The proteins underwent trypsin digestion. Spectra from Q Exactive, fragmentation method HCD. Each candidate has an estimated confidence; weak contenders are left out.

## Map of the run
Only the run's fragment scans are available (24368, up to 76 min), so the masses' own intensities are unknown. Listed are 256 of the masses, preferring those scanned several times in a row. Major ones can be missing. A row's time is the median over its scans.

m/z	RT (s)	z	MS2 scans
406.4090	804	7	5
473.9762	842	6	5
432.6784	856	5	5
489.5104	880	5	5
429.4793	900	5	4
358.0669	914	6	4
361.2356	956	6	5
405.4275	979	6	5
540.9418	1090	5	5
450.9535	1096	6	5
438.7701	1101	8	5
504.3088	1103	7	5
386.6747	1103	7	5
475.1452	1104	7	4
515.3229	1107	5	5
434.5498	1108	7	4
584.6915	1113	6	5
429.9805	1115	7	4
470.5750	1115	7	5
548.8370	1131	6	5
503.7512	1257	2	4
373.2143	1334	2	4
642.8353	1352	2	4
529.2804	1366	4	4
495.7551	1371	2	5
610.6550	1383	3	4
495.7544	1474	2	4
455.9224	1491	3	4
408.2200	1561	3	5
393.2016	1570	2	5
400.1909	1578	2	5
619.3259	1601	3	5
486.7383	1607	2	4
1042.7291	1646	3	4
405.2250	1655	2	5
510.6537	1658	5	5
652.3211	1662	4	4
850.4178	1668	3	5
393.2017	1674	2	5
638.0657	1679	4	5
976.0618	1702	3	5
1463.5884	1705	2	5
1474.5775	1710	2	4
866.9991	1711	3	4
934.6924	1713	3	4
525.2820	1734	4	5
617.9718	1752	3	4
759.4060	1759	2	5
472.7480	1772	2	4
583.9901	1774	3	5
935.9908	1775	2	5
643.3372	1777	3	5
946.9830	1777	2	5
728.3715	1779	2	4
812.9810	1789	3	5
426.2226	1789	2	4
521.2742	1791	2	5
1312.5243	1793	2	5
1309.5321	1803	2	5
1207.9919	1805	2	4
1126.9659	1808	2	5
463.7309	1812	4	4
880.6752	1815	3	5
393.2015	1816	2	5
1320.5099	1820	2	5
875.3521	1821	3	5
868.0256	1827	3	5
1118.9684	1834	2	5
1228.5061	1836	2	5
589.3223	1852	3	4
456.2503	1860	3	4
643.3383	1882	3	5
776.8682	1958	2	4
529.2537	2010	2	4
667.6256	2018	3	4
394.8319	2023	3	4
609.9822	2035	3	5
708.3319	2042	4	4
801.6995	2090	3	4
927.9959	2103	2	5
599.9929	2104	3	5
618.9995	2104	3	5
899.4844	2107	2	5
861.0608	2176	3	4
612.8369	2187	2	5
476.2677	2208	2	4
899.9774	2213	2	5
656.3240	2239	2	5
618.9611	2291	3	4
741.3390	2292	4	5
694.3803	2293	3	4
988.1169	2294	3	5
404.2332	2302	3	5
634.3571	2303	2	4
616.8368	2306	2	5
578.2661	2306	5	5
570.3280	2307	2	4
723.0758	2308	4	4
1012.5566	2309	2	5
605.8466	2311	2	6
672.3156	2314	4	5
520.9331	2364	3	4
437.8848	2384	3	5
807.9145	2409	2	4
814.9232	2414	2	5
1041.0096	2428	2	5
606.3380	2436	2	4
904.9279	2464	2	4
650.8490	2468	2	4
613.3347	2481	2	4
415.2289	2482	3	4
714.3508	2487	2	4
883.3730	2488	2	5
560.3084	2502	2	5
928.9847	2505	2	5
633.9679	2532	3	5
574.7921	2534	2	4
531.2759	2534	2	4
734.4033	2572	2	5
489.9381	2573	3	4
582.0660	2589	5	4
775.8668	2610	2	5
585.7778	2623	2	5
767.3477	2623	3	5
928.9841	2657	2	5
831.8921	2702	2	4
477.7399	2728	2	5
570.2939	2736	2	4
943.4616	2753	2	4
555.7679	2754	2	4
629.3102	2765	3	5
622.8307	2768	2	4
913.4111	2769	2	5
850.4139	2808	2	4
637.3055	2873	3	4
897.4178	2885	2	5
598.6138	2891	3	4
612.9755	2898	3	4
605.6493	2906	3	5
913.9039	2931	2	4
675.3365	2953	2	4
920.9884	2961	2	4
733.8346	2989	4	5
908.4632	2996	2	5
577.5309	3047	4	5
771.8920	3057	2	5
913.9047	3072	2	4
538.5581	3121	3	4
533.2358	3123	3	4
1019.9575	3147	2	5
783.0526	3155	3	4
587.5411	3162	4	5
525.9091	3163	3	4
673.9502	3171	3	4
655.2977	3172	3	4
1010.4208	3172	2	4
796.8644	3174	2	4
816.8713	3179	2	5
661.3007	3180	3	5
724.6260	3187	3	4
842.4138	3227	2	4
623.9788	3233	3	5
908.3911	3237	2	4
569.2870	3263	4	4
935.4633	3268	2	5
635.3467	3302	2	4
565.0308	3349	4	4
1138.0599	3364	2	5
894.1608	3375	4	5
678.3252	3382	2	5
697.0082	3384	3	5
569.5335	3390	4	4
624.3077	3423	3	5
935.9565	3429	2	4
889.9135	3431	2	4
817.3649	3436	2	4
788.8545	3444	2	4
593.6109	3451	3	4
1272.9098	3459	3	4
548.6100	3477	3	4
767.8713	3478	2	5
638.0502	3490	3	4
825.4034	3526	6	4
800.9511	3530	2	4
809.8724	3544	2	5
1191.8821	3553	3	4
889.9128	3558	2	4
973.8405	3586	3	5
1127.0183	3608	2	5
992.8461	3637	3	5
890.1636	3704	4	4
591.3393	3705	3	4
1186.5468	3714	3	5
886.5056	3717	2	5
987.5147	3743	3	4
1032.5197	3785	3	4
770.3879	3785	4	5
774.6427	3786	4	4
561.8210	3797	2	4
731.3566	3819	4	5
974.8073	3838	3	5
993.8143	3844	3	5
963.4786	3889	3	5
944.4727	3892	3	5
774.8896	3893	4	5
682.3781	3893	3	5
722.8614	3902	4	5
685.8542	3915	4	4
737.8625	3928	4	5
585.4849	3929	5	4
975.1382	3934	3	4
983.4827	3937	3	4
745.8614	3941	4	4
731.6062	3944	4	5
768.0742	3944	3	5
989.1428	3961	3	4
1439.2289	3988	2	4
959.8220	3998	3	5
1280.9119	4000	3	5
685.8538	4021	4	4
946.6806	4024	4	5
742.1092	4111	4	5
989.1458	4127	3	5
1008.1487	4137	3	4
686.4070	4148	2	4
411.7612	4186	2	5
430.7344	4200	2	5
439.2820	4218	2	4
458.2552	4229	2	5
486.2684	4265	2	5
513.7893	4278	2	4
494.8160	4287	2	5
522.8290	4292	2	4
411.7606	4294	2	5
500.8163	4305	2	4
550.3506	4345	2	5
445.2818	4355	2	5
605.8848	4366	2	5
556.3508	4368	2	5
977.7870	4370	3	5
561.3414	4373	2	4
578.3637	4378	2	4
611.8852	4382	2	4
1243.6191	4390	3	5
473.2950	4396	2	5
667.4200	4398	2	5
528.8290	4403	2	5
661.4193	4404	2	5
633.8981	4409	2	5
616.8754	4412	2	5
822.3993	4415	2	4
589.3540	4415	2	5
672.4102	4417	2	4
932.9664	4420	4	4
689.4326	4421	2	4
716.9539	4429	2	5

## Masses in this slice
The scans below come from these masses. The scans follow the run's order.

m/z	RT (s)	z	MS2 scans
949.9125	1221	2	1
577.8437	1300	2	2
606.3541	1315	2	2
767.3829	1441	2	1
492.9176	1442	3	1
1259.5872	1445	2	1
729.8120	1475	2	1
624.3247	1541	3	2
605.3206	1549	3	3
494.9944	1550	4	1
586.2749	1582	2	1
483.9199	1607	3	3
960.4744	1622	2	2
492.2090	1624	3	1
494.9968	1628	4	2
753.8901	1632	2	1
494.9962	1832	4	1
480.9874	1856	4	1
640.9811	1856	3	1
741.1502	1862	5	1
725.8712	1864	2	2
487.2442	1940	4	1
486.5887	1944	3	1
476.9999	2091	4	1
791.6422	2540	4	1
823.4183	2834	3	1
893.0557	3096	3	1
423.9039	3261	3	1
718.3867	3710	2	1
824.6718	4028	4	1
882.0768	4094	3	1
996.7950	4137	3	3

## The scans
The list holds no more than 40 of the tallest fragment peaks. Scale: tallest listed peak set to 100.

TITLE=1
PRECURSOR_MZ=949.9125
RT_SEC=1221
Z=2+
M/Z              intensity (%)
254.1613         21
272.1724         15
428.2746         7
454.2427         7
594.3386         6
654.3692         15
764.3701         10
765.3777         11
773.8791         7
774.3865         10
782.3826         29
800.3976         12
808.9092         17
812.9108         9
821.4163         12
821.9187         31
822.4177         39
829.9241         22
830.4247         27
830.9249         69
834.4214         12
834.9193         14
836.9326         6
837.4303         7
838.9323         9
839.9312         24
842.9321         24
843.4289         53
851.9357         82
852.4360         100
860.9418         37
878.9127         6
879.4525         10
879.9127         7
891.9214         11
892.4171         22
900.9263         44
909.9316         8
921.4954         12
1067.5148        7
Potential peptides:
#1 RPAEATSS(+79.97)PTS(+79.97)PERPR | very low, 30%
#2 RPAEATSSPT(+79.97)S(+79.97)PERPR | very low, 30%
#3 RPAEATSS(+79.97)PT(+79.97)SPERPR | very low, 10%
#4 RPAEAT(+79.97)SSPTS(+79.97)PERPR | very low, 5%
Identified fragments (best match): b2 (254.1613); y2 (272.1724); y3 (428.2746); b4 (454.2427); y5 (654.3692); b8-H3PO4 (782.3826); p-H3PO4^2 (900.9263); y8-H3PO4 (921.4954)

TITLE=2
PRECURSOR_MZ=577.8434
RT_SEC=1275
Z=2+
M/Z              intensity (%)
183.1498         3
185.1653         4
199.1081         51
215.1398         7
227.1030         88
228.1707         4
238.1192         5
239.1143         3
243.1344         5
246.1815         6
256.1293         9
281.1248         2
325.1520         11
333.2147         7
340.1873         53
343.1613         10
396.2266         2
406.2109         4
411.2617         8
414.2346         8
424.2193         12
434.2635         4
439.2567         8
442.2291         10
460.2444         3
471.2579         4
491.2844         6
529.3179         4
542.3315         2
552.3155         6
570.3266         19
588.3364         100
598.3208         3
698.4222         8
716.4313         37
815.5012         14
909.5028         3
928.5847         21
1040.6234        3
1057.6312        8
Potential peptides:
#1 PELVKPGTSVK | very high, 99%
Identified fragments: a2 (199.1081); internal-EL-CO (215.1398); b2 (227.1030); y2-H2O (228.1707); internal-PGT-H2O (238.1192); internal-EL (243.1344); y2 (246.1815); internal-PGT (256.1293); y3 (333.2147); b3 (340.1873); internal-PGTS (343.1613); a4 (411.2617); y4 (434.2635); b4 (439.2567); internal-PGTSV (442.2291); y5 (491.2844); y10^2 (529.3179); y6-H2O (570.3266); y6 (588.3364); y7-H2O (698.4222); y7 (716.4313); y8 (815.5012); b9 (909.5028); y9 (928.5847); y10 (1057.6312)

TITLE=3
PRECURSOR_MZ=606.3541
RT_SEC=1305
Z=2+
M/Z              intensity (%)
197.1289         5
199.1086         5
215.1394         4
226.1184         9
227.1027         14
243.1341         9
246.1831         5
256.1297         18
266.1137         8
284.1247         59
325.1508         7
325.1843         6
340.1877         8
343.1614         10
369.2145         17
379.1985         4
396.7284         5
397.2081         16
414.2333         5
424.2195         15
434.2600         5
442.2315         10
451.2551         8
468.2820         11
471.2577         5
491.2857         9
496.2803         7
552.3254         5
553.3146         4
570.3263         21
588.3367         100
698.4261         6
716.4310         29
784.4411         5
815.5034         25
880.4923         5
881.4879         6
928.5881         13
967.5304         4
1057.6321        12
Relative to scan 2, the neutral mass is about 57.02 Da heavier. Recurring here: scan 2's y2, y4, y5, y6, y7, y8, y9 and y10. Moved by the same mass: scan 2's b2 to 284.1247, b3 to 397.2081, b4 to 496.2803.
Potential peptides:
#1 (+57.02)-PELVKPGTSVK | high, 85%
Identified fragments: internal-EL-CO (215.1394); internal-EL (243.1341); y2 (246.1831); a2 (256.1297); b2-H2O (266.1137); b2 (284.1247); internal-PGTS (343.1614); a3 (369.2145); b3-H2O (379.1985); b3 (397.2081); y4 (434.2600); internal-PGTSV (442.2315); a4 (468.2820); y5 (491.2857); b4 (496.2803); y6-H2O (570.3263); y6 (588.3367); y7-H2O (698.4261); y7 (716.4310); y8 (815.5034); y9 (928.5881); y10 (1057.6321)

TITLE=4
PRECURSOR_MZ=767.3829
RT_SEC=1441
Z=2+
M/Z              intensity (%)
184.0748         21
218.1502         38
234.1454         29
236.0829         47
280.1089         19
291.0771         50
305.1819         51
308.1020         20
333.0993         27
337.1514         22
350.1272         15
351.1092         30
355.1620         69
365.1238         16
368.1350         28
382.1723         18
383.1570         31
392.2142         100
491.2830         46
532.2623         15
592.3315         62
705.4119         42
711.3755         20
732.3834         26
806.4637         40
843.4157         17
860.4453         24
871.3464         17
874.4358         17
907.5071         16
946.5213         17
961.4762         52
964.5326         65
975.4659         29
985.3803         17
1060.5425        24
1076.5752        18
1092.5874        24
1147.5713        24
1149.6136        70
Potential peptides:
#1 IGDTSVSYK(+57.02)YTSR | very low, 35%
Identified fragments: y5 (711.3755); y6 (874.4358); y7 (961.4762); y8 (1060.5425); y9 (1147.5713)

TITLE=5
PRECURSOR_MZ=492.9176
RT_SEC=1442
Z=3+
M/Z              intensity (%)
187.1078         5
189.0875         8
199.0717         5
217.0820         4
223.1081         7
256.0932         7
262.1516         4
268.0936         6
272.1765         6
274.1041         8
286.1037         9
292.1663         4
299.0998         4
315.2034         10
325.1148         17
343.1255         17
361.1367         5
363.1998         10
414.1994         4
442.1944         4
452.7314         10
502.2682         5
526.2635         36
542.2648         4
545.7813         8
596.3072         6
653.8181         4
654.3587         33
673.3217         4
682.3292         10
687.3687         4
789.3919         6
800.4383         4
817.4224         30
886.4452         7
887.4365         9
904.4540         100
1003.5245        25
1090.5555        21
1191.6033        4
Potential peptides:
#1 IGDTSVSYKYTSR | very high, 99%
Identified fragments: internal-SV (187.1078); internal-TS (189.0875); internal-DT-H2O (199.0717); internal-DT (217.0820); internal-GDT-H2O (256.0932); y2 (262.1516); internal-GDT (274.1041); internal-YK (292.1663); internal-GDTS (361.1367); y3 (363.1998); y7^2 (452.7314); y8^2 (502.2682); y4 (526.2635); internal-SYKY (542.2648); y9^2 (545.7813); y10^2 (596.3072); y11^2 (653.8181); y5 (654.3587); y12-H2O^2 (673.3217); y12^2 (682.3292); y6 (817.4224); y7-H2O (886.4452); y7-NH3 (887.4365); y7 (904.4540); y8 (1003.5245); y9 (1090.5555); y10 (1191.6033)

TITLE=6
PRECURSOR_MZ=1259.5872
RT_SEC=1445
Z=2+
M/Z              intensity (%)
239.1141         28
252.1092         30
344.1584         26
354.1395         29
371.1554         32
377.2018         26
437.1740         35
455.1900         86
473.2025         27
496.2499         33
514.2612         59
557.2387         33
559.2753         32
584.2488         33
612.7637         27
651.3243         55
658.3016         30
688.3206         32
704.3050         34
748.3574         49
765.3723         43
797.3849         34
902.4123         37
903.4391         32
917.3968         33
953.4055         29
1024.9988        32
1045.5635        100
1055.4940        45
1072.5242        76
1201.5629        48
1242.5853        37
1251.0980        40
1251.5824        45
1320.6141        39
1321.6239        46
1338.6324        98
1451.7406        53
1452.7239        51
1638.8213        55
Potential peptides:
#1 EAGNTFTC(+57.02)SVLHEGLHNHHTEK | high, 90%
Identified fragments: internal-HT (239.1141); internal-HN (252.1092); internal-AGNT (344.1584); b4-H2O (354.1395); y3 (377.2018); b5-H2O (455.1900); b5 (473.2025); y4-H2O (496.2499); y4 (514.2612); y5 (651.3243); y6 (765.3723); y7 (902.4123); y9-NH3 (1055.4940); y9 (1072.5242); y10 (1201.5629); y11-H2O (1320.6141); y11-NH3 (1321.6239); y11 (1338.6324); y12 (1451.7406)

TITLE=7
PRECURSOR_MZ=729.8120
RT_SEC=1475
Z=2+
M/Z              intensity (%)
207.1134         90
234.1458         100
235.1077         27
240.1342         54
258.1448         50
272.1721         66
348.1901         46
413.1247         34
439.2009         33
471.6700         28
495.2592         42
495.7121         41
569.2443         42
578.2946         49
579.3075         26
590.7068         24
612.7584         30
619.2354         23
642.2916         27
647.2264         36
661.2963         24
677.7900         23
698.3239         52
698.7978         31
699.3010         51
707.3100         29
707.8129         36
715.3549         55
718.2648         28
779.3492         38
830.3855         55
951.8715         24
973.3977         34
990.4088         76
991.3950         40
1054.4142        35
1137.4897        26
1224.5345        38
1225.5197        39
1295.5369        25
Potential peptides:
#1 VASFC(+57.02)DHM(+15.99)FNSK | very high, 99%
Identified fragments: y2 (234.1458); b3-H2O (240.1342); b3 (258.1448); y3 (348.1901); internal-C(+57.02)DH (413.1247); y4 (495.2592); y5-CH4SO (578.2946); y5 (642.2916); y6-CH4SO (715.3549); y6 (779.3492); y7-CH4SO (830.3855); y8-CH4SO (990.4088); y8 (1054.4142); y9-CH4SO (1137.4897)

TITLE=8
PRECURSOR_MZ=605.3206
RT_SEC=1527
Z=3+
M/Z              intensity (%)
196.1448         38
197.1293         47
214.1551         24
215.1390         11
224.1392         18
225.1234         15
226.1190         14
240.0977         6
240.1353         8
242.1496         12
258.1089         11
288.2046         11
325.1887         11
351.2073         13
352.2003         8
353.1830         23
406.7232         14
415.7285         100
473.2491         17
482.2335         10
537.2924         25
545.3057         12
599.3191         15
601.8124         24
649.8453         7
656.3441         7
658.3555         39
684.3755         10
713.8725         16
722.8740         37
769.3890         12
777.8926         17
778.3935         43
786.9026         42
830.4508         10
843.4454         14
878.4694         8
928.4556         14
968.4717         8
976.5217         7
Potential peptides:
#1 QLQELEKDEREQLR | very high, 99%
Identified fragments: a2 (214.1551); b2-H2O (224.1392); b2-NH3 (225.1234); internal-QE-H2O (240.0977); b2 (242.1496); internal-QE (258.1089); y2 (288.2046); y5^2 (351.2073); b3-H2O (352.2003); b3-NH3 (353.1830); y6-H2O^2 (406.7232); y6^2 (415.7285); y8^2 (537.2924); y4 (545.3057); p-H2O^3 (599.3191); y9^2 (601.8124); y10-NH3^2 (649.8453); y10^2 (658.3555); y5-NH3 (684.3755); y11-H2O^2 (713.8725); y11^2 (722.8740); y12-H2O^2 (777.8926); y12-NH3^2 (778.3935); y12^2 (786.9026); y6 (830.4508); y13^2 (843.4454); y7-NH3 (928.4556)

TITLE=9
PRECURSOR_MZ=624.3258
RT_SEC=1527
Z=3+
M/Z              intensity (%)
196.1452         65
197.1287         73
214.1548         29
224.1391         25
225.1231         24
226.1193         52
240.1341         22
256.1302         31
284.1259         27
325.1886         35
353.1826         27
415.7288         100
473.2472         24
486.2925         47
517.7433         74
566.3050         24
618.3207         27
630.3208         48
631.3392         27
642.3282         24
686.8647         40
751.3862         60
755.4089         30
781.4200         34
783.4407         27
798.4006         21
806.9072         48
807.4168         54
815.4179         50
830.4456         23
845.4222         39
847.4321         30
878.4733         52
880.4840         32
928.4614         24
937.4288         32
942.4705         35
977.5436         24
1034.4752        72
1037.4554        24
Potential peptides:
#1 QLQELEK(+57.02)DEREQLR | very low, 20%
#2 QLQELE(+57.02)KDEREQLR | very low, 15%
Identified fragments (best match): a2 (214.1548); b2-H2O (224.1391); b2-NH3 (225.1231); b3-NH3 (353.1826); y6^2 (415.7288); y7^2 (473.2472); p-H2O^3 (618.3207); y9^2 (630.3208); y10^2 (686.8647); y11^2 (751.3862); y12-NH3^2 (806.9072); y12^2 (815.4179); y6 (830.4456); y7-NH3 (928.4614)

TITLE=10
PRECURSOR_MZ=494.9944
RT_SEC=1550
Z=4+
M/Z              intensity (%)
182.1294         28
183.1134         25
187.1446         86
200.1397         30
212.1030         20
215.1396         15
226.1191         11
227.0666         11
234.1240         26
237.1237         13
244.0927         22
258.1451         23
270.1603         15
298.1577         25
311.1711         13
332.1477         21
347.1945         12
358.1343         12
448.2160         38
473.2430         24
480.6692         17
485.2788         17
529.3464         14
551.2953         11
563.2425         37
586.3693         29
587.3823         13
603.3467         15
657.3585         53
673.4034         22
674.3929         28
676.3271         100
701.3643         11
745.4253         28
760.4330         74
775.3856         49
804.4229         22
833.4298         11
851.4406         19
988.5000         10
Potential peptides:
#1 DQNFAGATAIHH(+57.02)PNVAEK | low, 40%
Identified fragments: b2-NH3 (227.0666); b2 (244.0927); y2-H2O (258.1451); y3 (347.1945); b3 (358.1343); y9^2 (551.2953); y6 (657.3585); y13^2 (701.3643); y7-H2O (833.4298); y7 (851.4406); y8 (988.5000)

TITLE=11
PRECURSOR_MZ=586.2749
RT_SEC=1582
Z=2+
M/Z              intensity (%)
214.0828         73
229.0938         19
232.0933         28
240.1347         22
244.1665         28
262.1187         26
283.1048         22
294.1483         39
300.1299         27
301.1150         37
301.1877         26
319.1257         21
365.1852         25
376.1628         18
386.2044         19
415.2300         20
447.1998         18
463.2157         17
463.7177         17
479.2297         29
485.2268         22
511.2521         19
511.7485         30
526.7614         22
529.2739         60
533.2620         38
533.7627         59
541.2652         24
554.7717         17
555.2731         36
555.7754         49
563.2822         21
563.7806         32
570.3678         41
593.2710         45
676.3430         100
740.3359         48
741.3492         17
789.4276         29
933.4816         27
Potential peptides:
#1 SSGSLFNNAM(+15.99)K | very high, 99%
Identified fragments: b3-H2O (214.0828); b3 (232.0933); y2 (294.1483); internal-NNA (300.1299); b4-H2O (301.1150); y3-CH4SO (301.1877); b4 (319.1257); y3 (365.1852); internal-FNN (376.1628); y4-CH4SO (415.2300); internal-FNNA (447.1998); y4 (479.2297); y5-CH4SO (529.2739); y5 (593.2710); y6-CH4SO (676.3430); y6 (740.3359); y7-CH4SO (789.4276); y9-CH4SO (933.4816)

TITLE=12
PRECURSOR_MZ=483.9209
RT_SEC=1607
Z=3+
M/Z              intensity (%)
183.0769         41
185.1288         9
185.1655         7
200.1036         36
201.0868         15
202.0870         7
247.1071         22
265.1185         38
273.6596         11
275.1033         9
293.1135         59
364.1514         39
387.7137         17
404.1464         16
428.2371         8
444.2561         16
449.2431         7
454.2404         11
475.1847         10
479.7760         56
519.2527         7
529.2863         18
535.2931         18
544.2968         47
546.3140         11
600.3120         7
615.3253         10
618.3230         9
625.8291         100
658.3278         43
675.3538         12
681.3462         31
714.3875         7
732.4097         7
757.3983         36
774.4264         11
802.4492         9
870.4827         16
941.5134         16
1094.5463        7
Potential peptides:
#1 AQYEALVETNRR | very high, 99%
Identified fragments: b2-NH3 (183.0769); internal-AL (185.1288); b2 (200.1036); internal-EA (201.0868); internal-YE-CO (265.1185); y4^2 (273.6596); internal-YE-H2O (275.1033); internal-YE (293.1135); internal-YEA (364.1514); y6^2 (387.7137); y3-NH3 (428.2371); y7^2 (444.2561); b4-NH3 (475.1847); y8^2 (479.7760); y4-NH3 (529.2863); y9-H2O^2 (535.2931); y9^2 (544.2968); y4 (546.3140); y10^2 (625.8291); y5 (675.3538); y11-NH3^2 (681.3462); y6 (774.4264); y7-NH3 (870.4827); y8-NH3 (941.5134)

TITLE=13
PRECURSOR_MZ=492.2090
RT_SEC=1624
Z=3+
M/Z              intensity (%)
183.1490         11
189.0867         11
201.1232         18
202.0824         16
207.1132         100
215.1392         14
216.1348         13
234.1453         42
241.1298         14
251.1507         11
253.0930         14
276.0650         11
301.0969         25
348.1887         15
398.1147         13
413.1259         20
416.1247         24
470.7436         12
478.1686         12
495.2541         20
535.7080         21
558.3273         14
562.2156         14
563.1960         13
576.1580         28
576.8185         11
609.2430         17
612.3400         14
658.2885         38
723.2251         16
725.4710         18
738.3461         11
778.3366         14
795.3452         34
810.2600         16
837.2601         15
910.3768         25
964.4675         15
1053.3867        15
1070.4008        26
Against scan 7, this peptide measures about 16.00 Da heavier. Recurring here: that scan's y2, y3 and y4. Moved by the same mass: that scan's y5 to 658.2885, y6 to 795.3452, y8 to 1070.4008.
Potential peptides:
#1 VASFC(+57.02)DHM(+31.99)FNSK | high, 90%
Identified fragments: y2-H2O (216.1348); y2 (234.1453); y3 (348.1887); internal-C(+57.02)DH (413.1259); internal-DHM(+31.99) (416.1247); y4 (495.2541); y8^2 (535.7080); internal-DHM(+31.99)F (563.1960); internal-C(+57.02)DHM(+31.99) (576.1580); y9^2 (609.2430); y5 (658.2885); y6 (795.3452); y7 (910.3768); y8-NH3 (1053.3867); y8 (1070.4008)

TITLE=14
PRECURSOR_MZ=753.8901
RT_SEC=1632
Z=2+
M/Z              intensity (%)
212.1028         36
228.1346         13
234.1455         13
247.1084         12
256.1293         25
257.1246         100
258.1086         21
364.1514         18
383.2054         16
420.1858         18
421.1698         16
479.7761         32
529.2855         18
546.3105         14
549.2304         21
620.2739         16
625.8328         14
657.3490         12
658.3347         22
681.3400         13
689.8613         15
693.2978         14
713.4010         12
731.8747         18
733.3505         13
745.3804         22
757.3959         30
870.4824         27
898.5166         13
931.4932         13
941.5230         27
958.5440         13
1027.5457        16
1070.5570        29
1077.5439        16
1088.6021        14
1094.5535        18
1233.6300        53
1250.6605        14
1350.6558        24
Compared with scan 12, this peptide measures about 57.02 Da heavier. Recurring here: scan 12's y4, y8^2 and y10^2. Shifted by that mass: that scan's b2 to 257.1246.
Potential peptides:
#1 (+57.02)-AQYEALVETNRR | high, 90%
Identified fragments: b2 (257.1246); internal-YEA (364.1514); b3 (420.1858); internal-QYE (421.1698); y8^2 (479.7761); y4-NH3 (529.2855); y4 (546.3105); b4 (549.2304); b5 (620.2739); y10^2 (625.8328); y5-H2O (657.3490); y5-NH3 (658.3347); y11-NH3^2 (681.3400); y11^2 (689.8613); b6 (733.3505); p-NH3^2 (745.3804); y6-NH3 (757.3959); y7-NH3 (870.4824); y8-NH3 (941.5230); y8 (958.5440); y9-NH3 (1070.5570); y10-NH3 (1233.6300); y10 (1250.6605)

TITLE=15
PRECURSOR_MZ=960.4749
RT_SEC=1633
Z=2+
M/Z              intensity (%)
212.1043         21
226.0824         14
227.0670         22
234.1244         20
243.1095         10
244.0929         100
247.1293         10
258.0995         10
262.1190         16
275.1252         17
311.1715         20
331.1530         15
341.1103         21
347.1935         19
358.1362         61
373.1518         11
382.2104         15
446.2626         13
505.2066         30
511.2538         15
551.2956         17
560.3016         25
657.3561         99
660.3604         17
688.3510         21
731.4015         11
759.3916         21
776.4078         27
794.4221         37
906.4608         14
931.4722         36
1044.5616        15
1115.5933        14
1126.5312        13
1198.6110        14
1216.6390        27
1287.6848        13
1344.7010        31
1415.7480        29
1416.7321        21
Potential peptides:
#1 DQNFAGATAIHHPNVAEK | very high, 99%
Identified fragments: internal-PN (212.1043); b2-H2O (226.0824); b2-NH3 (227.0670); internal-NF-CO (234.1244); internal-QN (243.1095); b2 (244.0929); internal-HH-CO (247.1293); internal-NF (262.1190); internal-HH (275.1252); internal-PNV (311.1715); b3-NH3 (341.1103); y3 (347.1935); b3 (358.1362); internal-PNVA (382.2104); y4 (446.2626); b4 (505.2066); internal-PNVAE (511.2538); y5 (560.3016); y6 (657.3561); y7-H2O (776.4078); y7 (794.4221); y8 (931.4722); y9 (1044.5616); y10 (1115.5933); b11 (1126.5312); y11 (1216.6390); y12 (1287.6848); y13 (1344.7010); y14 (1415.7480)

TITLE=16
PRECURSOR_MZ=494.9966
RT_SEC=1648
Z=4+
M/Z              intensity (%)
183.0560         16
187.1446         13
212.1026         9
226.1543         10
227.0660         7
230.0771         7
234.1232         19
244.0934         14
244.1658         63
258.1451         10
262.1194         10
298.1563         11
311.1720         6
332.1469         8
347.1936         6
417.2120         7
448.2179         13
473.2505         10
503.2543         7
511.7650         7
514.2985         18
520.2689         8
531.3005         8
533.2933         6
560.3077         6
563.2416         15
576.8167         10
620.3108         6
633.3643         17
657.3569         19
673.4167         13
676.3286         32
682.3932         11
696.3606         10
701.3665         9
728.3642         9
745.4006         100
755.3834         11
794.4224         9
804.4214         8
Potential peptides:
#1 DQNFAGATAIH(+57.02)HPNVAEK | very low, 30%
Identified fragments: b2-NH3 (227.0660); b2 (244.0934); y2-H2O (258.1451); y3 (347.1936); y5 (560.3077); y6 (657.3569); y13^2 (701.3665); y14-NH3^2 (728.3642); y7 (794.4224)

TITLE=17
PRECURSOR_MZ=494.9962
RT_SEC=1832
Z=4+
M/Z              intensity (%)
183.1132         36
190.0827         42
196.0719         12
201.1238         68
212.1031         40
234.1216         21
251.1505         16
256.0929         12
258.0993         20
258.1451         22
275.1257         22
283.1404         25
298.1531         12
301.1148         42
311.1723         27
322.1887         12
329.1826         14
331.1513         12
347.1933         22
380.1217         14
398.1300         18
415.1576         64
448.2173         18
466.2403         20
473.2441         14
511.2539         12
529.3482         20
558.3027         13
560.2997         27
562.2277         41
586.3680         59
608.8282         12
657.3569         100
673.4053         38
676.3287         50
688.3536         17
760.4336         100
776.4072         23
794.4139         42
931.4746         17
Relative to scan 15, the neutral mass is about 57.02 Da heavier. Recurring here: scan 15's y3, y5, y6, y7 and y8. Shifted by that mass: scan 15's b2 to 301.1148, b3 to 415.1576, b4 to 562.2277.
Potential peptides:
#1 (+57.02)-DQNFAGATAIHHPNVAEK | low, 60%
#2 D(+57.02)QNFAGATAIHHPNVAEK | very low, 10%
Identified fragments (best match): y2-H2O (258.1451); b2 (301.1148); internal-PNV (311.1723); internal-AIH (322.1887); y6^2 (329.1826); y3 (347.1933); b3-NH3 (398.1300); b3 (415.1576); y8^2 (466.2403); internal-PNVAE (511.2539); y10^2 (558.3027); y5 (560.2997); b4 (562.2277); y11^2 (608.8282); y6 (657.3569); y7-H2O (776.4072); y7 (794.4139); y8 (931.4746)

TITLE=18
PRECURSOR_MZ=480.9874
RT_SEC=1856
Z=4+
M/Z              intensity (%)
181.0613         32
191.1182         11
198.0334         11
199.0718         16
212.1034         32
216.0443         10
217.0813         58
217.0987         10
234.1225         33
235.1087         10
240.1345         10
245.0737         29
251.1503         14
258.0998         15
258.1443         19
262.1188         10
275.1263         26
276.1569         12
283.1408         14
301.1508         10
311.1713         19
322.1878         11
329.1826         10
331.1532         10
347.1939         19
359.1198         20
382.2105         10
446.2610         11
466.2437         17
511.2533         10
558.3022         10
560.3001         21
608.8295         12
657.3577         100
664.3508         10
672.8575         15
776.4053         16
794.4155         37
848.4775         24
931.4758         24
Against scan 15, the neutral mass is about 0.99 Da heavier. Recurring here: scan 15's y3, y4, y5, y6, y7 and y8. Moved by the same mass: scan 15's b2 to 245.0737, b3 to 359.1198.
Potential peptides:
#1 DQ(+0.98)NFAGATAIHHPNVAEK | high, 85%
#2 DQN(+0.98)FAGATAIHHPNVAEK | very low, 15%
Identified fragments (best match): internal-PN (212.1034); a2 (217.0813); internal-NF-CO (234.1225); b2 (245.0737); internal-IH (251.1503); y2-H2O (258.1443); internal-NF (262.1188); internal-HH (275.1263); y2 (276.1569); internal-AGAT (301.1508); internal-PNV (311.1713); internal-AIH (322.1878); y6^2 (329.1826); y3 (347.1939); b3 (359.1198); internal-PNVA (382.2105); y4 (446.2610); y8^2 (466.2437); internal-PNVAE (511.2533); y10^2 (558.3022); y5 (560.3001); y11^2 (608.8295); y6 (657.3577); y13-NH3^2 (664.3508); y13^2 (672.8575); y7-H2O (776.4053); y7 (794.4155); y8 (931.4758)

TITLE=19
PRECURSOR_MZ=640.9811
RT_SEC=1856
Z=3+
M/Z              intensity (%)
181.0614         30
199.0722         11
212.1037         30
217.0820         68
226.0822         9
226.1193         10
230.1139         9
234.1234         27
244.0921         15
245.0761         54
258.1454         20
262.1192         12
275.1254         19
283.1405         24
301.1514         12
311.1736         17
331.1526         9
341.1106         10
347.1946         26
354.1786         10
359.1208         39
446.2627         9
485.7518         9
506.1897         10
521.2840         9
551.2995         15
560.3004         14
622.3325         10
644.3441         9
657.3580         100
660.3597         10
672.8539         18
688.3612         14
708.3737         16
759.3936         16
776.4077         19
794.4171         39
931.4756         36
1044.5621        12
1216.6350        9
Same neutral mass as scan 18, in a different charge state and at about the same time. A modification may sit on another residue here, which would move the fragments between the two sites. Shared peaks include that scan's b3, y3, y4, y5, y6, y7, y8 and y13^2.
Potential peptides:
#1 DQN(+0.98)FAGATAIHHPNVAEK | moderate, 80%
#2 DQ(+0.98)NFAGATAIHHPNVAEK | very low, 20%
Identified fragments (best match): internal-PN (212.1037); b2-H2O (226.0822); internal-GAT (230.1139); b2 (244.0921); y2-H2O (258.1454); internal-HH (275.1254); internal-AGAT (301.1514); internal-PNV (311.1736); b3-H2O (341.1106); y3 (347.1946); b3 (359.1208); y4 (446.2627); b4 (506.1897); y5 (560.3004); y12^2 (644.3441); y6 (657.3580); y13^2 (672.8539); y14^2 (708.3737); y7-H2O (776.4077); y7 (794.4171); y8 (931.4756); y9 (1044.5621); y11 (1216.6350)

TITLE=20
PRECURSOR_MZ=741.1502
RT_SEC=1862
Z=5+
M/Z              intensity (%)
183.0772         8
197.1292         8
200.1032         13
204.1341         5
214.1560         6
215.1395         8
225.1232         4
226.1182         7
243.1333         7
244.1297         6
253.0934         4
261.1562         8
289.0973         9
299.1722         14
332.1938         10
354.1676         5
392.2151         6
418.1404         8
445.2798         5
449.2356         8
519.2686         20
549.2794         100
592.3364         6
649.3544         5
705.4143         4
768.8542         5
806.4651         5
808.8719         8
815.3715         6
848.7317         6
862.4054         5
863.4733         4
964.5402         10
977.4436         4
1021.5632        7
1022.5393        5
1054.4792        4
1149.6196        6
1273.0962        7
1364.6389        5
Potential peptides:
#1 VAQLEAQC(+57.02)QEPC(+57.02)KDSVQIHDTTGKDC(+57.02)QEIANK via the M+1 peak | high, 85%
Identified fragments: y2-NH3 (244.1297); y2 (261.1562); b3 (299.1722); y3 (332.1938); y4 (445.2798); y14^2 (808.8719); y22^3 (848.7317); y7 (862.4054); y8 (977.4436); y12 (1364.6389)

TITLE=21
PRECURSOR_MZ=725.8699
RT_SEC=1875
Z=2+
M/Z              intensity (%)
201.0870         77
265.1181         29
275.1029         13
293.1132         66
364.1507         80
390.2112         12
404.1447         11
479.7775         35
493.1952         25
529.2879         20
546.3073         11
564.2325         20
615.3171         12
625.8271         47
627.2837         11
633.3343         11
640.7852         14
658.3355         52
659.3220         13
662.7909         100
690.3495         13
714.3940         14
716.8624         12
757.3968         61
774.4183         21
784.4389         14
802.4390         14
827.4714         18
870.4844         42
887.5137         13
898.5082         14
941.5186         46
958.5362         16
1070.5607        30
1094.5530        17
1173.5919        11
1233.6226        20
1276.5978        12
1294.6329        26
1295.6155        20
Against scan 12, the neutral mass is about 0.98 Da heavier. The peaks in common include that scan's y4, y6, y8^2 and y10^2. Moved by the same mass: scan 12's b2 to 201.0870.
Potential peptides:
#1 AQ(+0.98)YEALVETNRR | very high, 99%
Identified fragments: b2 (201.0870); internal-Q(+0.98)Y-CO (265.1181); internal-Q(+0.98)Y (293.1132); b3 (364.1507); y8^2 (479.7775); b4 (493.1952); y4-NH3 (529.2879); y4 (546.3073); b5 (564.2325); y10^2 (625.8271); y5-NH3 (658.3355); y11^2 (690.3495); p-H2O^2 (716.8624); y6-NH3 (757.3968); y6 (774.4183); y7-NH3 (870.4844); y7 (887.5137); y8-NH3 (941.5186); y8 (958.5362); y9-NH3 (1070.5607); y10-NH3 (1233.6226); b11 (1276.5978)

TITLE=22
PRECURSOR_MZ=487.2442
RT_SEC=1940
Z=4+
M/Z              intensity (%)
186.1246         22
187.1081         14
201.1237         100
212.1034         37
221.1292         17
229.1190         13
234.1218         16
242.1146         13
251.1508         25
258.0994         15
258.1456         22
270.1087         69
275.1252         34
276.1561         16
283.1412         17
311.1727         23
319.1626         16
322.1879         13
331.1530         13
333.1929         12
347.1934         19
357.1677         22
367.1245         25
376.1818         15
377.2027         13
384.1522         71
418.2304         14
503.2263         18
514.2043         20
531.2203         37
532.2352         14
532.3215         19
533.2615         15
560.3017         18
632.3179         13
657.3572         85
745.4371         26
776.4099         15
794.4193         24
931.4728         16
Relative to scan 15, this peptide measures about 26.01 Da heavier. Shared peaks include that scan's y3, y5, y6, y7 and y8. Moved by the same mass: scan 15's b2 to 270.1087, b3 to 384.1522, b4 to 531.2203.
Potential peptides:
#1 (+26.02)-DQNFAGATAIHHPNVAEK | high, 90%
Identified fragments: internal-PN (212.1034); a2 (242.1146); internal-IH (251.1508); y2-H2O (258.1456); b2 (270.1087); internal-HH (275.1252); y2 (276.1561); internal-PNV (311.1727); internal-AIH (322.1879); y3 (347.1934); b3-NH3 (367.1245); b3 (384.1522); a4 (503.2263); b4 (531.2203); y5 (560.3017); y6 (657.3572); y7-H2O (776.4099); y7 (794.4193); y8 (931.4728)

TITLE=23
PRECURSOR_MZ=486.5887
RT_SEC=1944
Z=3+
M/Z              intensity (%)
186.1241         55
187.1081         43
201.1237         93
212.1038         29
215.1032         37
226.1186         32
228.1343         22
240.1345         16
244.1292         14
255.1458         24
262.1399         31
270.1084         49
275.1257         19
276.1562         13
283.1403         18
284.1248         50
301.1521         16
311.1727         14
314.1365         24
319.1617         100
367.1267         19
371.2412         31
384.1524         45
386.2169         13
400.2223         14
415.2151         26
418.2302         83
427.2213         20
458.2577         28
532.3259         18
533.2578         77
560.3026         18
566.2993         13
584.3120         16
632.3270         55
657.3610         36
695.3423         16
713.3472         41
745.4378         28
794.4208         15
Potential peptides:
#1 VDK(+57.02)PSEIVDVGDK | low, 45%
#2 (+57.02)-VDKPSEIVDVGDK | very low, 25%
Identified fragments (best match): a2 (187.1081); b2 (215.1032); b4-H2O^2 (240.1345); y2-H2O (244.1292); y2 (262.1399); y3-H2O (301.1521); internal-PSE (314.1365); y3 (319.1617); b3 (400.2223); y4 (418.2302); internal-PSEI (427.2213); y5 (533.2578); b5-H2O (566.2993); y6 (632.3270); b6-H2O (695.3423); b6 (713.3472)

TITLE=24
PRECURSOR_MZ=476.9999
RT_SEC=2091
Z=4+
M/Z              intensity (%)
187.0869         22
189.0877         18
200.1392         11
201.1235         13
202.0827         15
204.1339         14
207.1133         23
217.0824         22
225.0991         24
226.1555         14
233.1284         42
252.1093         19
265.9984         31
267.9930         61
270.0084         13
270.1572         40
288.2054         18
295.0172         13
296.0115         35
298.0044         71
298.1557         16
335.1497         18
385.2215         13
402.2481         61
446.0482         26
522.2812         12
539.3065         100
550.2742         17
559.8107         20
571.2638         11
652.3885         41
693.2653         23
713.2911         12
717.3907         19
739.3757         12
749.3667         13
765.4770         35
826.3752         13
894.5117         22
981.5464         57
Potential peptides:
#1 (+42.01)-AWKSGGASHSELIHNLR | very high, 98%
Identified fragments: internal-SE-CO (189.0877); internal-SGG (202.0827); internal-SE (217.0824); internal-SH (225.0991); internal-HN (252.1093); y4^2 (270.1572); y2 (288.2054); y3-NH3 (385.2215); y3 (402.2481); y4-NH3 (522.2812); y4 (539.3065); y9^2 (559.8107); y5 (652.3885); y14^2 (739.3757); y6 (765.4770); y7 (894.5117); y8 (981.5464)

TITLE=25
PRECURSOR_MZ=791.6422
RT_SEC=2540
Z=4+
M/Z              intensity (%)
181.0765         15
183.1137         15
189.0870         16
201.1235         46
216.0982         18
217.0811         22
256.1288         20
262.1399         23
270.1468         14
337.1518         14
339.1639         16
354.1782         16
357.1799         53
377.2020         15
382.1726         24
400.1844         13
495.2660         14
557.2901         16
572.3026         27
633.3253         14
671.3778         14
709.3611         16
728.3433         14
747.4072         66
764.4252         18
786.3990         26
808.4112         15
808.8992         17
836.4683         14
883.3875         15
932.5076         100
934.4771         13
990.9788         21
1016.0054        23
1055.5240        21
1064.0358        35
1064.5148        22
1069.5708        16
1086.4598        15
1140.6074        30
Potential peptides: unassigned

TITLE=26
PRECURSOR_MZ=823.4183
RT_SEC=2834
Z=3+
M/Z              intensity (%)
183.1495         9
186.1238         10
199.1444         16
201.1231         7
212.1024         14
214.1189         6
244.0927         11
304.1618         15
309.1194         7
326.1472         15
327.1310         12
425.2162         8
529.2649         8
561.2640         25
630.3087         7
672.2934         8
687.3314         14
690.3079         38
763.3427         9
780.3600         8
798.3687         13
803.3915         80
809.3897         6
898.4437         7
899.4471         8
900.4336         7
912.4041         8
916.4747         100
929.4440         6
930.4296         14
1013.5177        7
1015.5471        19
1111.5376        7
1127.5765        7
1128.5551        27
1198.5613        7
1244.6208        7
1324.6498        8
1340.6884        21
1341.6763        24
Potential peptides:
#1 VVN(+0.98)QGTGKDLDPNNVIIEQEER | low, 45%
#2 VVNQ(+0.98)GTGKDLDPNNVIIEQEER | very low, 35%
Identified fragments (best match): internal-GK (186.1238); b2 (199.1444); internal-PN (212.1024); internal-NV (214.1189); internal-N(+0.98)Q (244.0927); y2 (304.1618); internal-PNN (326.1472); internal-DPN (327.1310); internal-PNNV (425.2162); y4 (561.2640); y5-H2O (672.2934); y5 (690.3079); y6 (803.3915); y7-NH3 (899.4471); y7 (916.4747); y8 (1015.5471); b11-NH3 (1111.5376); b11 (1128.5551); y11 (1340.6884)

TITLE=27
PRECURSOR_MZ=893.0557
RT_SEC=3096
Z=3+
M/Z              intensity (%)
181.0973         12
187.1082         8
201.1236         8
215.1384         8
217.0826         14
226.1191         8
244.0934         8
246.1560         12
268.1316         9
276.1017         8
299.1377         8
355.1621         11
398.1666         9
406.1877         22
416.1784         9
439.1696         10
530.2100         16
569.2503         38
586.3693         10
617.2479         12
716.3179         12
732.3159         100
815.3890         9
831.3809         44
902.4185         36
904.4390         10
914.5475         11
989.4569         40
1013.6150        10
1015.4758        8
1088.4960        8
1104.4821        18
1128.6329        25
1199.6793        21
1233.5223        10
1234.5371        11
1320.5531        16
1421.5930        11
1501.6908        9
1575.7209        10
Potential peptides:
#1 SSSTAYM(+15.99)QLSSPTSEDSAVYYC(+57.02)AR | high, 90%
Identified fragments: internal-LS (201.1236); internal-SE (217.0826); b3-H2O (244.0934); y2 (246.1560); internal-M(+15.99)Q (276.1017); y3 (406.1877); b5-H2O (416.1784); internal-PTSED (530.2100); y4 (569.2503); y5 (732.3159); y6 (831.3809); y7 (902.4185); y8 (989.4569); y9 (1104.4821); y10 (1233.5223); y11 (1320.5531); y12 (1421.5930)

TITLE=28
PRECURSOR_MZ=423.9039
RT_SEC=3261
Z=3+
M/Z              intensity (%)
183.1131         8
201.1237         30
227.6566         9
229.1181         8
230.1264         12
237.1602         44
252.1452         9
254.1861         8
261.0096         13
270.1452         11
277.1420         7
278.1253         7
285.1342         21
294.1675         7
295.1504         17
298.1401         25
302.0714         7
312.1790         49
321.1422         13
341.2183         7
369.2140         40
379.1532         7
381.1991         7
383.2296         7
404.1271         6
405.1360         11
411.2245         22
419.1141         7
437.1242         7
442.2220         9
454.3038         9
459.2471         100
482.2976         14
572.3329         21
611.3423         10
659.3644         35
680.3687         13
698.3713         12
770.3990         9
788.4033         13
Potential peptides:
#1 (+26.02)-VKDLESLFHR | high, 90%
Identified fragments: internal-SL-H2O (183.1131); internal-SL (201.1237); internal-DL (229.1181); y3^2 (230.1264); b2-NH3 (237.1602); b2 (254.1861); internal-FH (285.1342); y2-H2O (294.1675); y2-NH3 (295.1504); y2 (312.1790); a3 (341.2183); b3 (369.2140); y3-NH3 (442.2220); a4 (454.3038); y3 (459.2471); b4 (482.2976); y4 (572.3329); b5 (611.3423); y5 (659.3644); b6-H2O (680.3687); b6 (698.3713); y6-H2O (770.3990); y6 (788.4033)

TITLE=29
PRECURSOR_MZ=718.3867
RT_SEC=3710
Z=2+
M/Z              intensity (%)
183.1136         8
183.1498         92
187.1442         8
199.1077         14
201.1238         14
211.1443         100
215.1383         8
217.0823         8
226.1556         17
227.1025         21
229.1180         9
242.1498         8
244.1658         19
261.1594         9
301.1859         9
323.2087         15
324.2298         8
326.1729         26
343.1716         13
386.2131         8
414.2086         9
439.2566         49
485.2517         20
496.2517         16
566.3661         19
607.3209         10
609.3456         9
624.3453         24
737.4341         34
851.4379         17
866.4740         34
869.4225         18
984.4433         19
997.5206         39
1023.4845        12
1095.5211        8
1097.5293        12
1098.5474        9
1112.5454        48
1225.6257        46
Potential peptides:
#1 (+26.02)-LALDMEISAYRK | high, 85%
Identified fragments: internal-IS-H2O (183.1136); a2 (183.1498); internal-IS (201.1238); b2 (211.1443); internal-LD (229.1180); b3 (324.2298); b4 (439.2566); y5-NH3 (607.3209); y5 (624.3453); y6 (737.4341); y7 (866.4740); y8 (997.5206); y9-NH3 (1095.5211); y9 (1112.5454); y10 (1225.6257)

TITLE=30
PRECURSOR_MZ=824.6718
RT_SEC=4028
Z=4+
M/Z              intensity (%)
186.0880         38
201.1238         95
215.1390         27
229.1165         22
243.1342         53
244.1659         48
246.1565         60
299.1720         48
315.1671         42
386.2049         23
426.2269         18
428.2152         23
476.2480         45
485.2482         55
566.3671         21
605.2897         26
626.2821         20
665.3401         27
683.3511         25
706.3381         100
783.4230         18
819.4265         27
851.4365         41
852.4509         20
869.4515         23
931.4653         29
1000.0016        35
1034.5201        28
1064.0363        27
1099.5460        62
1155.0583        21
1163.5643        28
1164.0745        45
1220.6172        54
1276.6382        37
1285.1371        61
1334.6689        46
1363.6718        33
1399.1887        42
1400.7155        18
Potential peptides:
#1 TVNALEVELQ(+0.98)AQHNLRDSLENTLTETEAR | high, 95%
Identified fragments: internal-NA (186.0880); b2 (201.1238); internal-TL (215.1390); internal-LE (243.1342); y2 (246.1565); internal-NAL (299.1720); b3 (315.1671); b4 (386.2049); internal-NALE (428.2152); y4 (476.2480); y5 (605.2897); y6 (706.3381); y7 (819.4265); y16^2 (931.4653); y17^2 (1000.0016); y9 (1034.5201); y18^2 (1064.0363); y19^2 (1099.5460); y20-H2O^2 (1155.0583); y10 (1163.5643); y20^2 (1164.0745); y21^2 (1220.6172); y11 (1276.6382); y22^2 (1285.1371); y23^2 (1334.6689); y12 (1363.6718); y24^2 (1399.1887)

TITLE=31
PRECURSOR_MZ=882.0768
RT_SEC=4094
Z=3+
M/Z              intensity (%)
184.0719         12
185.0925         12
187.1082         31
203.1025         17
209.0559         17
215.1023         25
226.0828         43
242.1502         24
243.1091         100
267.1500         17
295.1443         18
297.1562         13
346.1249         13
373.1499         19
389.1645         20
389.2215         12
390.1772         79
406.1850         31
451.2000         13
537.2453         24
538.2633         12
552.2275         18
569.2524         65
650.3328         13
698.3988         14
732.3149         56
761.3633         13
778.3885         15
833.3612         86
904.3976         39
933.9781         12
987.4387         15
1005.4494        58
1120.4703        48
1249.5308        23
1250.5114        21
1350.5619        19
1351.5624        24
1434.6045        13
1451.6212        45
Potential peptides:
#1 NQFFLEMNSLTAKDTATYYC(+57.02)AR | very high, 98%
Identified fragments: b2-NH3 (226.0828); b2 (243.1091); internal-FF-CO (267.1500); internal-FF (295.1443); b3-NH3 (373.1499); y3-NH3 (389.1645); b3 (390.1772); y3 (406.1850); b4 (537.2453); y4-NH3 (552.2275); y4 (569.2524); b5 (650.3328); y5 (732.3149); b6-H2O (761.3633); y6 (833.3612); y7 (904.3976); y8-H2O (987.4387); y8 (1005.4494); y9 (1120.4703)

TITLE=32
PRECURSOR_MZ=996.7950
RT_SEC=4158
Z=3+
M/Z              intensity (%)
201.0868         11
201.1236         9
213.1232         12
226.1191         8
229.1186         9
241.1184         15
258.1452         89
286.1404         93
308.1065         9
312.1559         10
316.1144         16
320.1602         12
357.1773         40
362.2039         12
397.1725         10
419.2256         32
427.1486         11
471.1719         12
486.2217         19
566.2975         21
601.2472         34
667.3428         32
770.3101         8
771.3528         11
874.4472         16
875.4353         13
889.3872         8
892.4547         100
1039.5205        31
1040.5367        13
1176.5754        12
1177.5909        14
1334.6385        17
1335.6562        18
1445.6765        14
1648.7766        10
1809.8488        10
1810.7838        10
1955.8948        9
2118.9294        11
Potential peptides: no peptide assigned

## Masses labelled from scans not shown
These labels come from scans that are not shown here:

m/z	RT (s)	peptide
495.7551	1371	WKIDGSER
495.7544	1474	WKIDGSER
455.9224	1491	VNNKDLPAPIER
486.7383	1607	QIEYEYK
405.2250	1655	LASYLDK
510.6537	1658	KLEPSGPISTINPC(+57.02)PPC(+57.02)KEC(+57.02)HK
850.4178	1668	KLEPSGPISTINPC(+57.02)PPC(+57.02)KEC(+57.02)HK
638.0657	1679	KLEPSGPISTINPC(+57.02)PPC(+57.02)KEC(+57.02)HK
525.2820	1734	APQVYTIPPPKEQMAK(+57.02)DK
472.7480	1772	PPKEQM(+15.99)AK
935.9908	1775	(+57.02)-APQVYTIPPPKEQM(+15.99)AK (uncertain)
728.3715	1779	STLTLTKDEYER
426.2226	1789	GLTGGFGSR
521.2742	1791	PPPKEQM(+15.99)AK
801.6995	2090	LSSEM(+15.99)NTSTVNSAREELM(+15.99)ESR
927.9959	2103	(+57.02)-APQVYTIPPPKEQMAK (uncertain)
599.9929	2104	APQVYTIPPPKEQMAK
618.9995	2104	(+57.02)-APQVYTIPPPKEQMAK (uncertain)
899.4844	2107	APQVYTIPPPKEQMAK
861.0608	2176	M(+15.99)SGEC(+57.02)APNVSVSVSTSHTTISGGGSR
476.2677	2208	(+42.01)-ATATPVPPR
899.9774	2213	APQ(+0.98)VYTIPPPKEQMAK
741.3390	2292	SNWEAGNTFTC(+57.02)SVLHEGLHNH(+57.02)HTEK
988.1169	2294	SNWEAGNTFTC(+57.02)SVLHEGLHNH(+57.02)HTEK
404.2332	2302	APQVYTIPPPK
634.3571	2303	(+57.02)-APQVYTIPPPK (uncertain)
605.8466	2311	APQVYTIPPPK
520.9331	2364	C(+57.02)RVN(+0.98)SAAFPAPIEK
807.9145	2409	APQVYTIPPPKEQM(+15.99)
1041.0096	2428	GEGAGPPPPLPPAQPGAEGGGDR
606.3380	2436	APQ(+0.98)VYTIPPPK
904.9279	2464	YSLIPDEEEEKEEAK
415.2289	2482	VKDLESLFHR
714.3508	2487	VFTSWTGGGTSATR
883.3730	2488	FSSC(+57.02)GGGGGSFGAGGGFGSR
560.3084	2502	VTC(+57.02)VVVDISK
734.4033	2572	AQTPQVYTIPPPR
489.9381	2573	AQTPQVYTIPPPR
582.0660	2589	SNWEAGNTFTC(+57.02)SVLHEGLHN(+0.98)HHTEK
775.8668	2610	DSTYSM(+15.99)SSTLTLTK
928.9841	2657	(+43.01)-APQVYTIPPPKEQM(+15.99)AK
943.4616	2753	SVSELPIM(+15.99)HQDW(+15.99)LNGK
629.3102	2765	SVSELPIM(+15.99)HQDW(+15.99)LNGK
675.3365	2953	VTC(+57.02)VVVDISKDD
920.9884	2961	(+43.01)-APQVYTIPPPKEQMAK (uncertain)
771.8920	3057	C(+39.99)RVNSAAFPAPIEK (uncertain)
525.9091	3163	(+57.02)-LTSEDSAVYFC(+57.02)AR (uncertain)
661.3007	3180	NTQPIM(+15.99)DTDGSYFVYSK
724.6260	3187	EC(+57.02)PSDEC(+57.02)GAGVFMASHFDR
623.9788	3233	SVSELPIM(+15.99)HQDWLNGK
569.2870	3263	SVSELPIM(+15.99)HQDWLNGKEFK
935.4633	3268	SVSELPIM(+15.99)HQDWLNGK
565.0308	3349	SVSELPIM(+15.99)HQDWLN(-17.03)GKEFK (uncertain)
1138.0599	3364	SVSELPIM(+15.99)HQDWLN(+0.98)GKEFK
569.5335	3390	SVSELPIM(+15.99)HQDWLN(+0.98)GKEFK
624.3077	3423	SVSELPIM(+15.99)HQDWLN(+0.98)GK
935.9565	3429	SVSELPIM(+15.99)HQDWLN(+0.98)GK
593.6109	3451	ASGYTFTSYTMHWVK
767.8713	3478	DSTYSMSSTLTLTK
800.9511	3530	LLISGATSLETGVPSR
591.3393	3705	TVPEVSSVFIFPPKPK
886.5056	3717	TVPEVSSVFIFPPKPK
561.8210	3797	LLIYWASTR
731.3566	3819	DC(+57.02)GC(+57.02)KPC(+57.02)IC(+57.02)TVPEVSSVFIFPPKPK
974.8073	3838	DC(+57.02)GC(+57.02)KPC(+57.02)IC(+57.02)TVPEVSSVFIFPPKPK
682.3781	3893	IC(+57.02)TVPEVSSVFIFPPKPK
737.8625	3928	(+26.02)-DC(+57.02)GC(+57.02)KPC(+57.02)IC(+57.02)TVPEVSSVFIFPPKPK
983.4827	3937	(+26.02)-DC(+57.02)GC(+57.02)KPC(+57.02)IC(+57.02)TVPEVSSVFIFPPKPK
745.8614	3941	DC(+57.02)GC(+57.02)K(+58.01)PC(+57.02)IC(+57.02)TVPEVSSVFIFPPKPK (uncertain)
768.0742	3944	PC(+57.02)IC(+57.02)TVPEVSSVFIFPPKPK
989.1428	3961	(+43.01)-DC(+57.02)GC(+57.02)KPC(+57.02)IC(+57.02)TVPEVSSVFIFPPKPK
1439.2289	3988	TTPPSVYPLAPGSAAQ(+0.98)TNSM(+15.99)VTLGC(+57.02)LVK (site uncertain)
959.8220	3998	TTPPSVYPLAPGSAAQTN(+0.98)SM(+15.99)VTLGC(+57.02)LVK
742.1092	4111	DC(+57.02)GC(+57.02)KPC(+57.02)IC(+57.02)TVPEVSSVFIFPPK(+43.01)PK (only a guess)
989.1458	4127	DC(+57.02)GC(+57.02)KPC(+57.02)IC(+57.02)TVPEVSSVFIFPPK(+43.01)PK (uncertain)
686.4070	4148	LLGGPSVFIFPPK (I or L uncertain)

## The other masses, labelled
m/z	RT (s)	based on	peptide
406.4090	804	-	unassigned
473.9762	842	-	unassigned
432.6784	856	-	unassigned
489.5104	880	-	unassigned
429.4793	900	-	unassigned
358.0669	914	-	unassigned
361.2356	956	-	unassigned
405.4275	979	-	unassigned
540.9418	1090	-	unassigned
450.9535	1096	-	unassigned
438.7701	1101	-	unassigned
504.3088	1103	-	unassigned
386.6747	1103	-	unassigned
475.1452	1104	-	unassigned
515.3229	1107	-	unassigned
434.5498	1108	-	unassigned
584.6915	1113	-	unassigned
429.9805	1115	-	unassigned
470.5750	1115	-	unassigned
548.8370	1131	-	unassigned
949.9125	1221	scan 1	RPAEATSS(+79.97)PTS(+79.97)PERPR (only a guess)
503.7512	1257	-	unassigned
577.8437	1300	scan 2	PELVKPGTSVK
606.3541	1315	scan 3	(+57.02)-PELVKPGTSVK
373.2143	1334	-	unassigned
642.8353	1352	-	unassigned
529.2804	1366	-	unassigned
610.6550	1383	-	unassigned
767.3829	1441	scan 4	IGDTSVSYK(+57.02)YTSR (only a guess)
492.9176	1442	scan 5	IGDTSVSYKYTSR
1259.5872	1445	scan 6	EAGNTFTC(+57.02)SVLHEGLHNHHTEK
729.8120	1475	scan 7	VASFC(+57.02)DHM(+15.99)FNSK
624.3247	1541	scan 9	QLQELEK(+57.02)DEREQLR (only a guess)
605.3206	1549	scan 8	QLQELEKDEREQLR
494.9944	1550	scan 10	DQNFAGATAIHH(+57.02)PNVAEK (only a guess)
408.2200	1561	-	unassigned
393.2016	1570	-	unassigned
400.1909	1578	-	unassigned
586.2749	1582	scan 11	SSGSLFNNAM(+15.99)K
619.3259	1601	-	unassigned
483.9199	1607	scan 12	AQYEALVETNRR
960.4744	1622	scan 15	DQNFAGATAIHHPNVAEK
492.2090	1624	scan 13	VASFC(+57.02)DHM(+31.99)FNSK
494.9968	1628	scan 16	DQNFAGATAIH(+57.02)HPNVAEK (only a guess)
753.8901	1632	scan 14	(+57.02)-AQYEALVETNRR
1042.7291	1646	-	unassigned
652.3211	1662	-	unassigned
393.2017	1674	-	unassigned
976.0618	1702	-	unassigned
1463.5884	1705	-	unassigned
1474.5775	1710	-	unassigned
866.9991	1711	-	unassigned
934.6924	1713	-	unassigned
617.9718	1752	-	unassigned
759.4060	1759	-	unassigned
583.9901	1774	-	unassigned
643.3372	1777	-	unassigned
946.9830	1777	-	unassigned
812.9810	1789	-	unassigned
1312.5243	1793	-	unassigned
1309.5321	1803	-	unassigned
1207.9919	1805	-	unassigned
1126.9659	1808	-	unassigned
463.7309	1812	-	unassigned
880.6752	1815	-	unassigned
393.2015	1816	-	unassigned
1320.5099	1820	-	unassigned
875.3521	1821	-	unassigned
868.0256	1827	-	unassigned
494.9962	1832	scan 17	(+57.02)-DQNFAGATAIHHPNVAEK (uncertain)
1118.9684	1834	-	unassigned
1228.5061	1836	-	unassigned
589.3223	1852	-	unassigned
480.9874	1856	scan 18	DQ(+0.98)NFAGATAIHHPNVAEK (site uncertain)
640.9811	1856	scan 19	DQN(+0.98)FAGATAIHHPNVAEK (site uncertain)
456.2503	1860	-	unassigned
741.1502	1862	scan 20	VAQLEAQC(+57.02)QEPC(+57.02)KDSVQIHDTTGKDC(+57.02)QEIANK via the M+1 peak
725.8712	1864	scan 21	AQ(+0.98)YEALVETNRR
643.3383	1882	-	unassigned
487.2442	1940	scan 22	(+26.02)-DQNFAGATAIHHPNVAEK
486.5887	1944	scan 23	VDK(+57.02)PSEIVDVGDK (only a guess)
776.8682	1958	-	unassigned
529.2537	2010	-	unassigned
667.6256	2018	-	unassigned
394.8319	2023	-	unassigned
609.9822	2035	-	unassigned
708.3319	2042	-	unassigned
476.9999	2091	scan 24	(+42.01)-AWKSGGASHSELIHNLR
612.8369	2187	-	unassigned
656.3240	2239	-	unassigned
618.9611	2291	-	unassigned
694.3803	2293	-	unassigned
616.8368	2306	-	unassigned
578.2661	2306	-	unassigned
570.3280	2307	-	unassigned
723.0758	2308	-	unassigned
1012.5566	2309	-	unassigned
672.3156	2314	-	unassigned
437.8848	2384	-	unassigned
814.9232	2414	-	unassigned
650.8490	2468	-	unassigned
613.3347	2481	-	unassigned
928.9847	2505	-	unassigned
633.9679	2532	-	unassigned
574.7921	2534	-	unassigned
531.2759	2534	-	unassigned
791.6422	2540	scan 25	unassigned
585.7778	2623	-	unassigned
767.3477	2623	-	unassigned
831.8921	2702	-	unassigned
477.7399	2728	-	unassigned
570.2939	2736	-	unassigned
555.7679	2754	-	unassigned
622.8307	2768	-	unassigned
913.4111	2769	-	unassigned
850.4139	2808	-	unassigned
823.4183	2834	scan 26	VVN(+0.98)QGTGKDLDPNNVIIEQEER (only a guess)
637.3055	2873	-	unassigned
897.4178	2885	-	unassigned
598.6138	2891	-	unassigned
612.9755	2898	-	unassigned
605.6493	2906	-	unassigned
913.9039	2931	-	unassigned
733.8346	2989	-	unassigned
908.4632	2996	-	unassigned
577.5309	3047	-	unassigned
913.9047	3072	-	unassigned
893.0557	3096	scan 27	SSSTAYM(+15.99)QLSSPTSEDSAVYYC(+57.02)AR
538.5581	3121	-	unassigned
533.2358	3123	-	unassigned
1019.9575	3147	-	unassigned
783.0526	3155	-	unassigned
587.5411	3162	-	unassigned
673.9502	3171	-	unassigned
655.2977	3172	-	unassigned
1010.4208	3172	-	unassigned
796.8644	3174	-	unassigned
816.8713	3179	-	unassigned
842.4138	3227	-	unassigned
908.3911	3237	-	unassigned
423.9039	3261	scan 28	(+26.02)-VKDLESLFHR
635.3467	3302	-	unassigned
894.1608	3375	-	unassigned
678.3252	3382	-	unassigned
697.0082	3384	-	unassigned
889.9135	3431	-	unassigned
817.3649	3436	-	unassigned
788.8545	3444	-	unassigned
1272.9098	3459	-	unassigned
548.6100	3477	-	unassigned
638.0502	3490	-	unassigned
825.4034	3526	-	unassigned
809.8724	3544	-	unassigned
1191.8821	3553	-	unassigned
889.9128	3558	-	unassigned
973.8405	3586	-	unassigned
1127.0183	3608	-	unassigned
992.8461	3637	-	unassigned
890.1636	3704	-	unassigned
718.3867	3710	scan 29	(+26.02)-LALDMEISAYRK
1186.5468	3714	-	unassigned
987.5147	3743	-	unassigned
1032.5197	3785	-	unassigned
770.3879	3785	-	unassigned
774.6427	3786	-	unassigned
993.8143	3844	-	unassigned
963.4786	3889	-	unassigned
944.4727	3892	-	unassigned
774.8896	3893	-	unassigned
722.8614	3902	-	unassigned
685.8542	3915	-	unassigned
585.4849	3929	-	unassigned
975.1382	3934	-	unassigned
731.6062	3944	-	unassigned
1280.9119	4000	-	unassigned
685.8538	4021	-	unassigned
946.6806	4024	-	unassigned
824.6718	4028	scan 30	TVNALEVELQ(+0.98)AQHNLRDSLENTLTETEAR
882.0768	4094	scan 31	NQFFLEMNSLTAKDTATYYC(+57.02)AR
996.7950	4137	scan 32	unassigned
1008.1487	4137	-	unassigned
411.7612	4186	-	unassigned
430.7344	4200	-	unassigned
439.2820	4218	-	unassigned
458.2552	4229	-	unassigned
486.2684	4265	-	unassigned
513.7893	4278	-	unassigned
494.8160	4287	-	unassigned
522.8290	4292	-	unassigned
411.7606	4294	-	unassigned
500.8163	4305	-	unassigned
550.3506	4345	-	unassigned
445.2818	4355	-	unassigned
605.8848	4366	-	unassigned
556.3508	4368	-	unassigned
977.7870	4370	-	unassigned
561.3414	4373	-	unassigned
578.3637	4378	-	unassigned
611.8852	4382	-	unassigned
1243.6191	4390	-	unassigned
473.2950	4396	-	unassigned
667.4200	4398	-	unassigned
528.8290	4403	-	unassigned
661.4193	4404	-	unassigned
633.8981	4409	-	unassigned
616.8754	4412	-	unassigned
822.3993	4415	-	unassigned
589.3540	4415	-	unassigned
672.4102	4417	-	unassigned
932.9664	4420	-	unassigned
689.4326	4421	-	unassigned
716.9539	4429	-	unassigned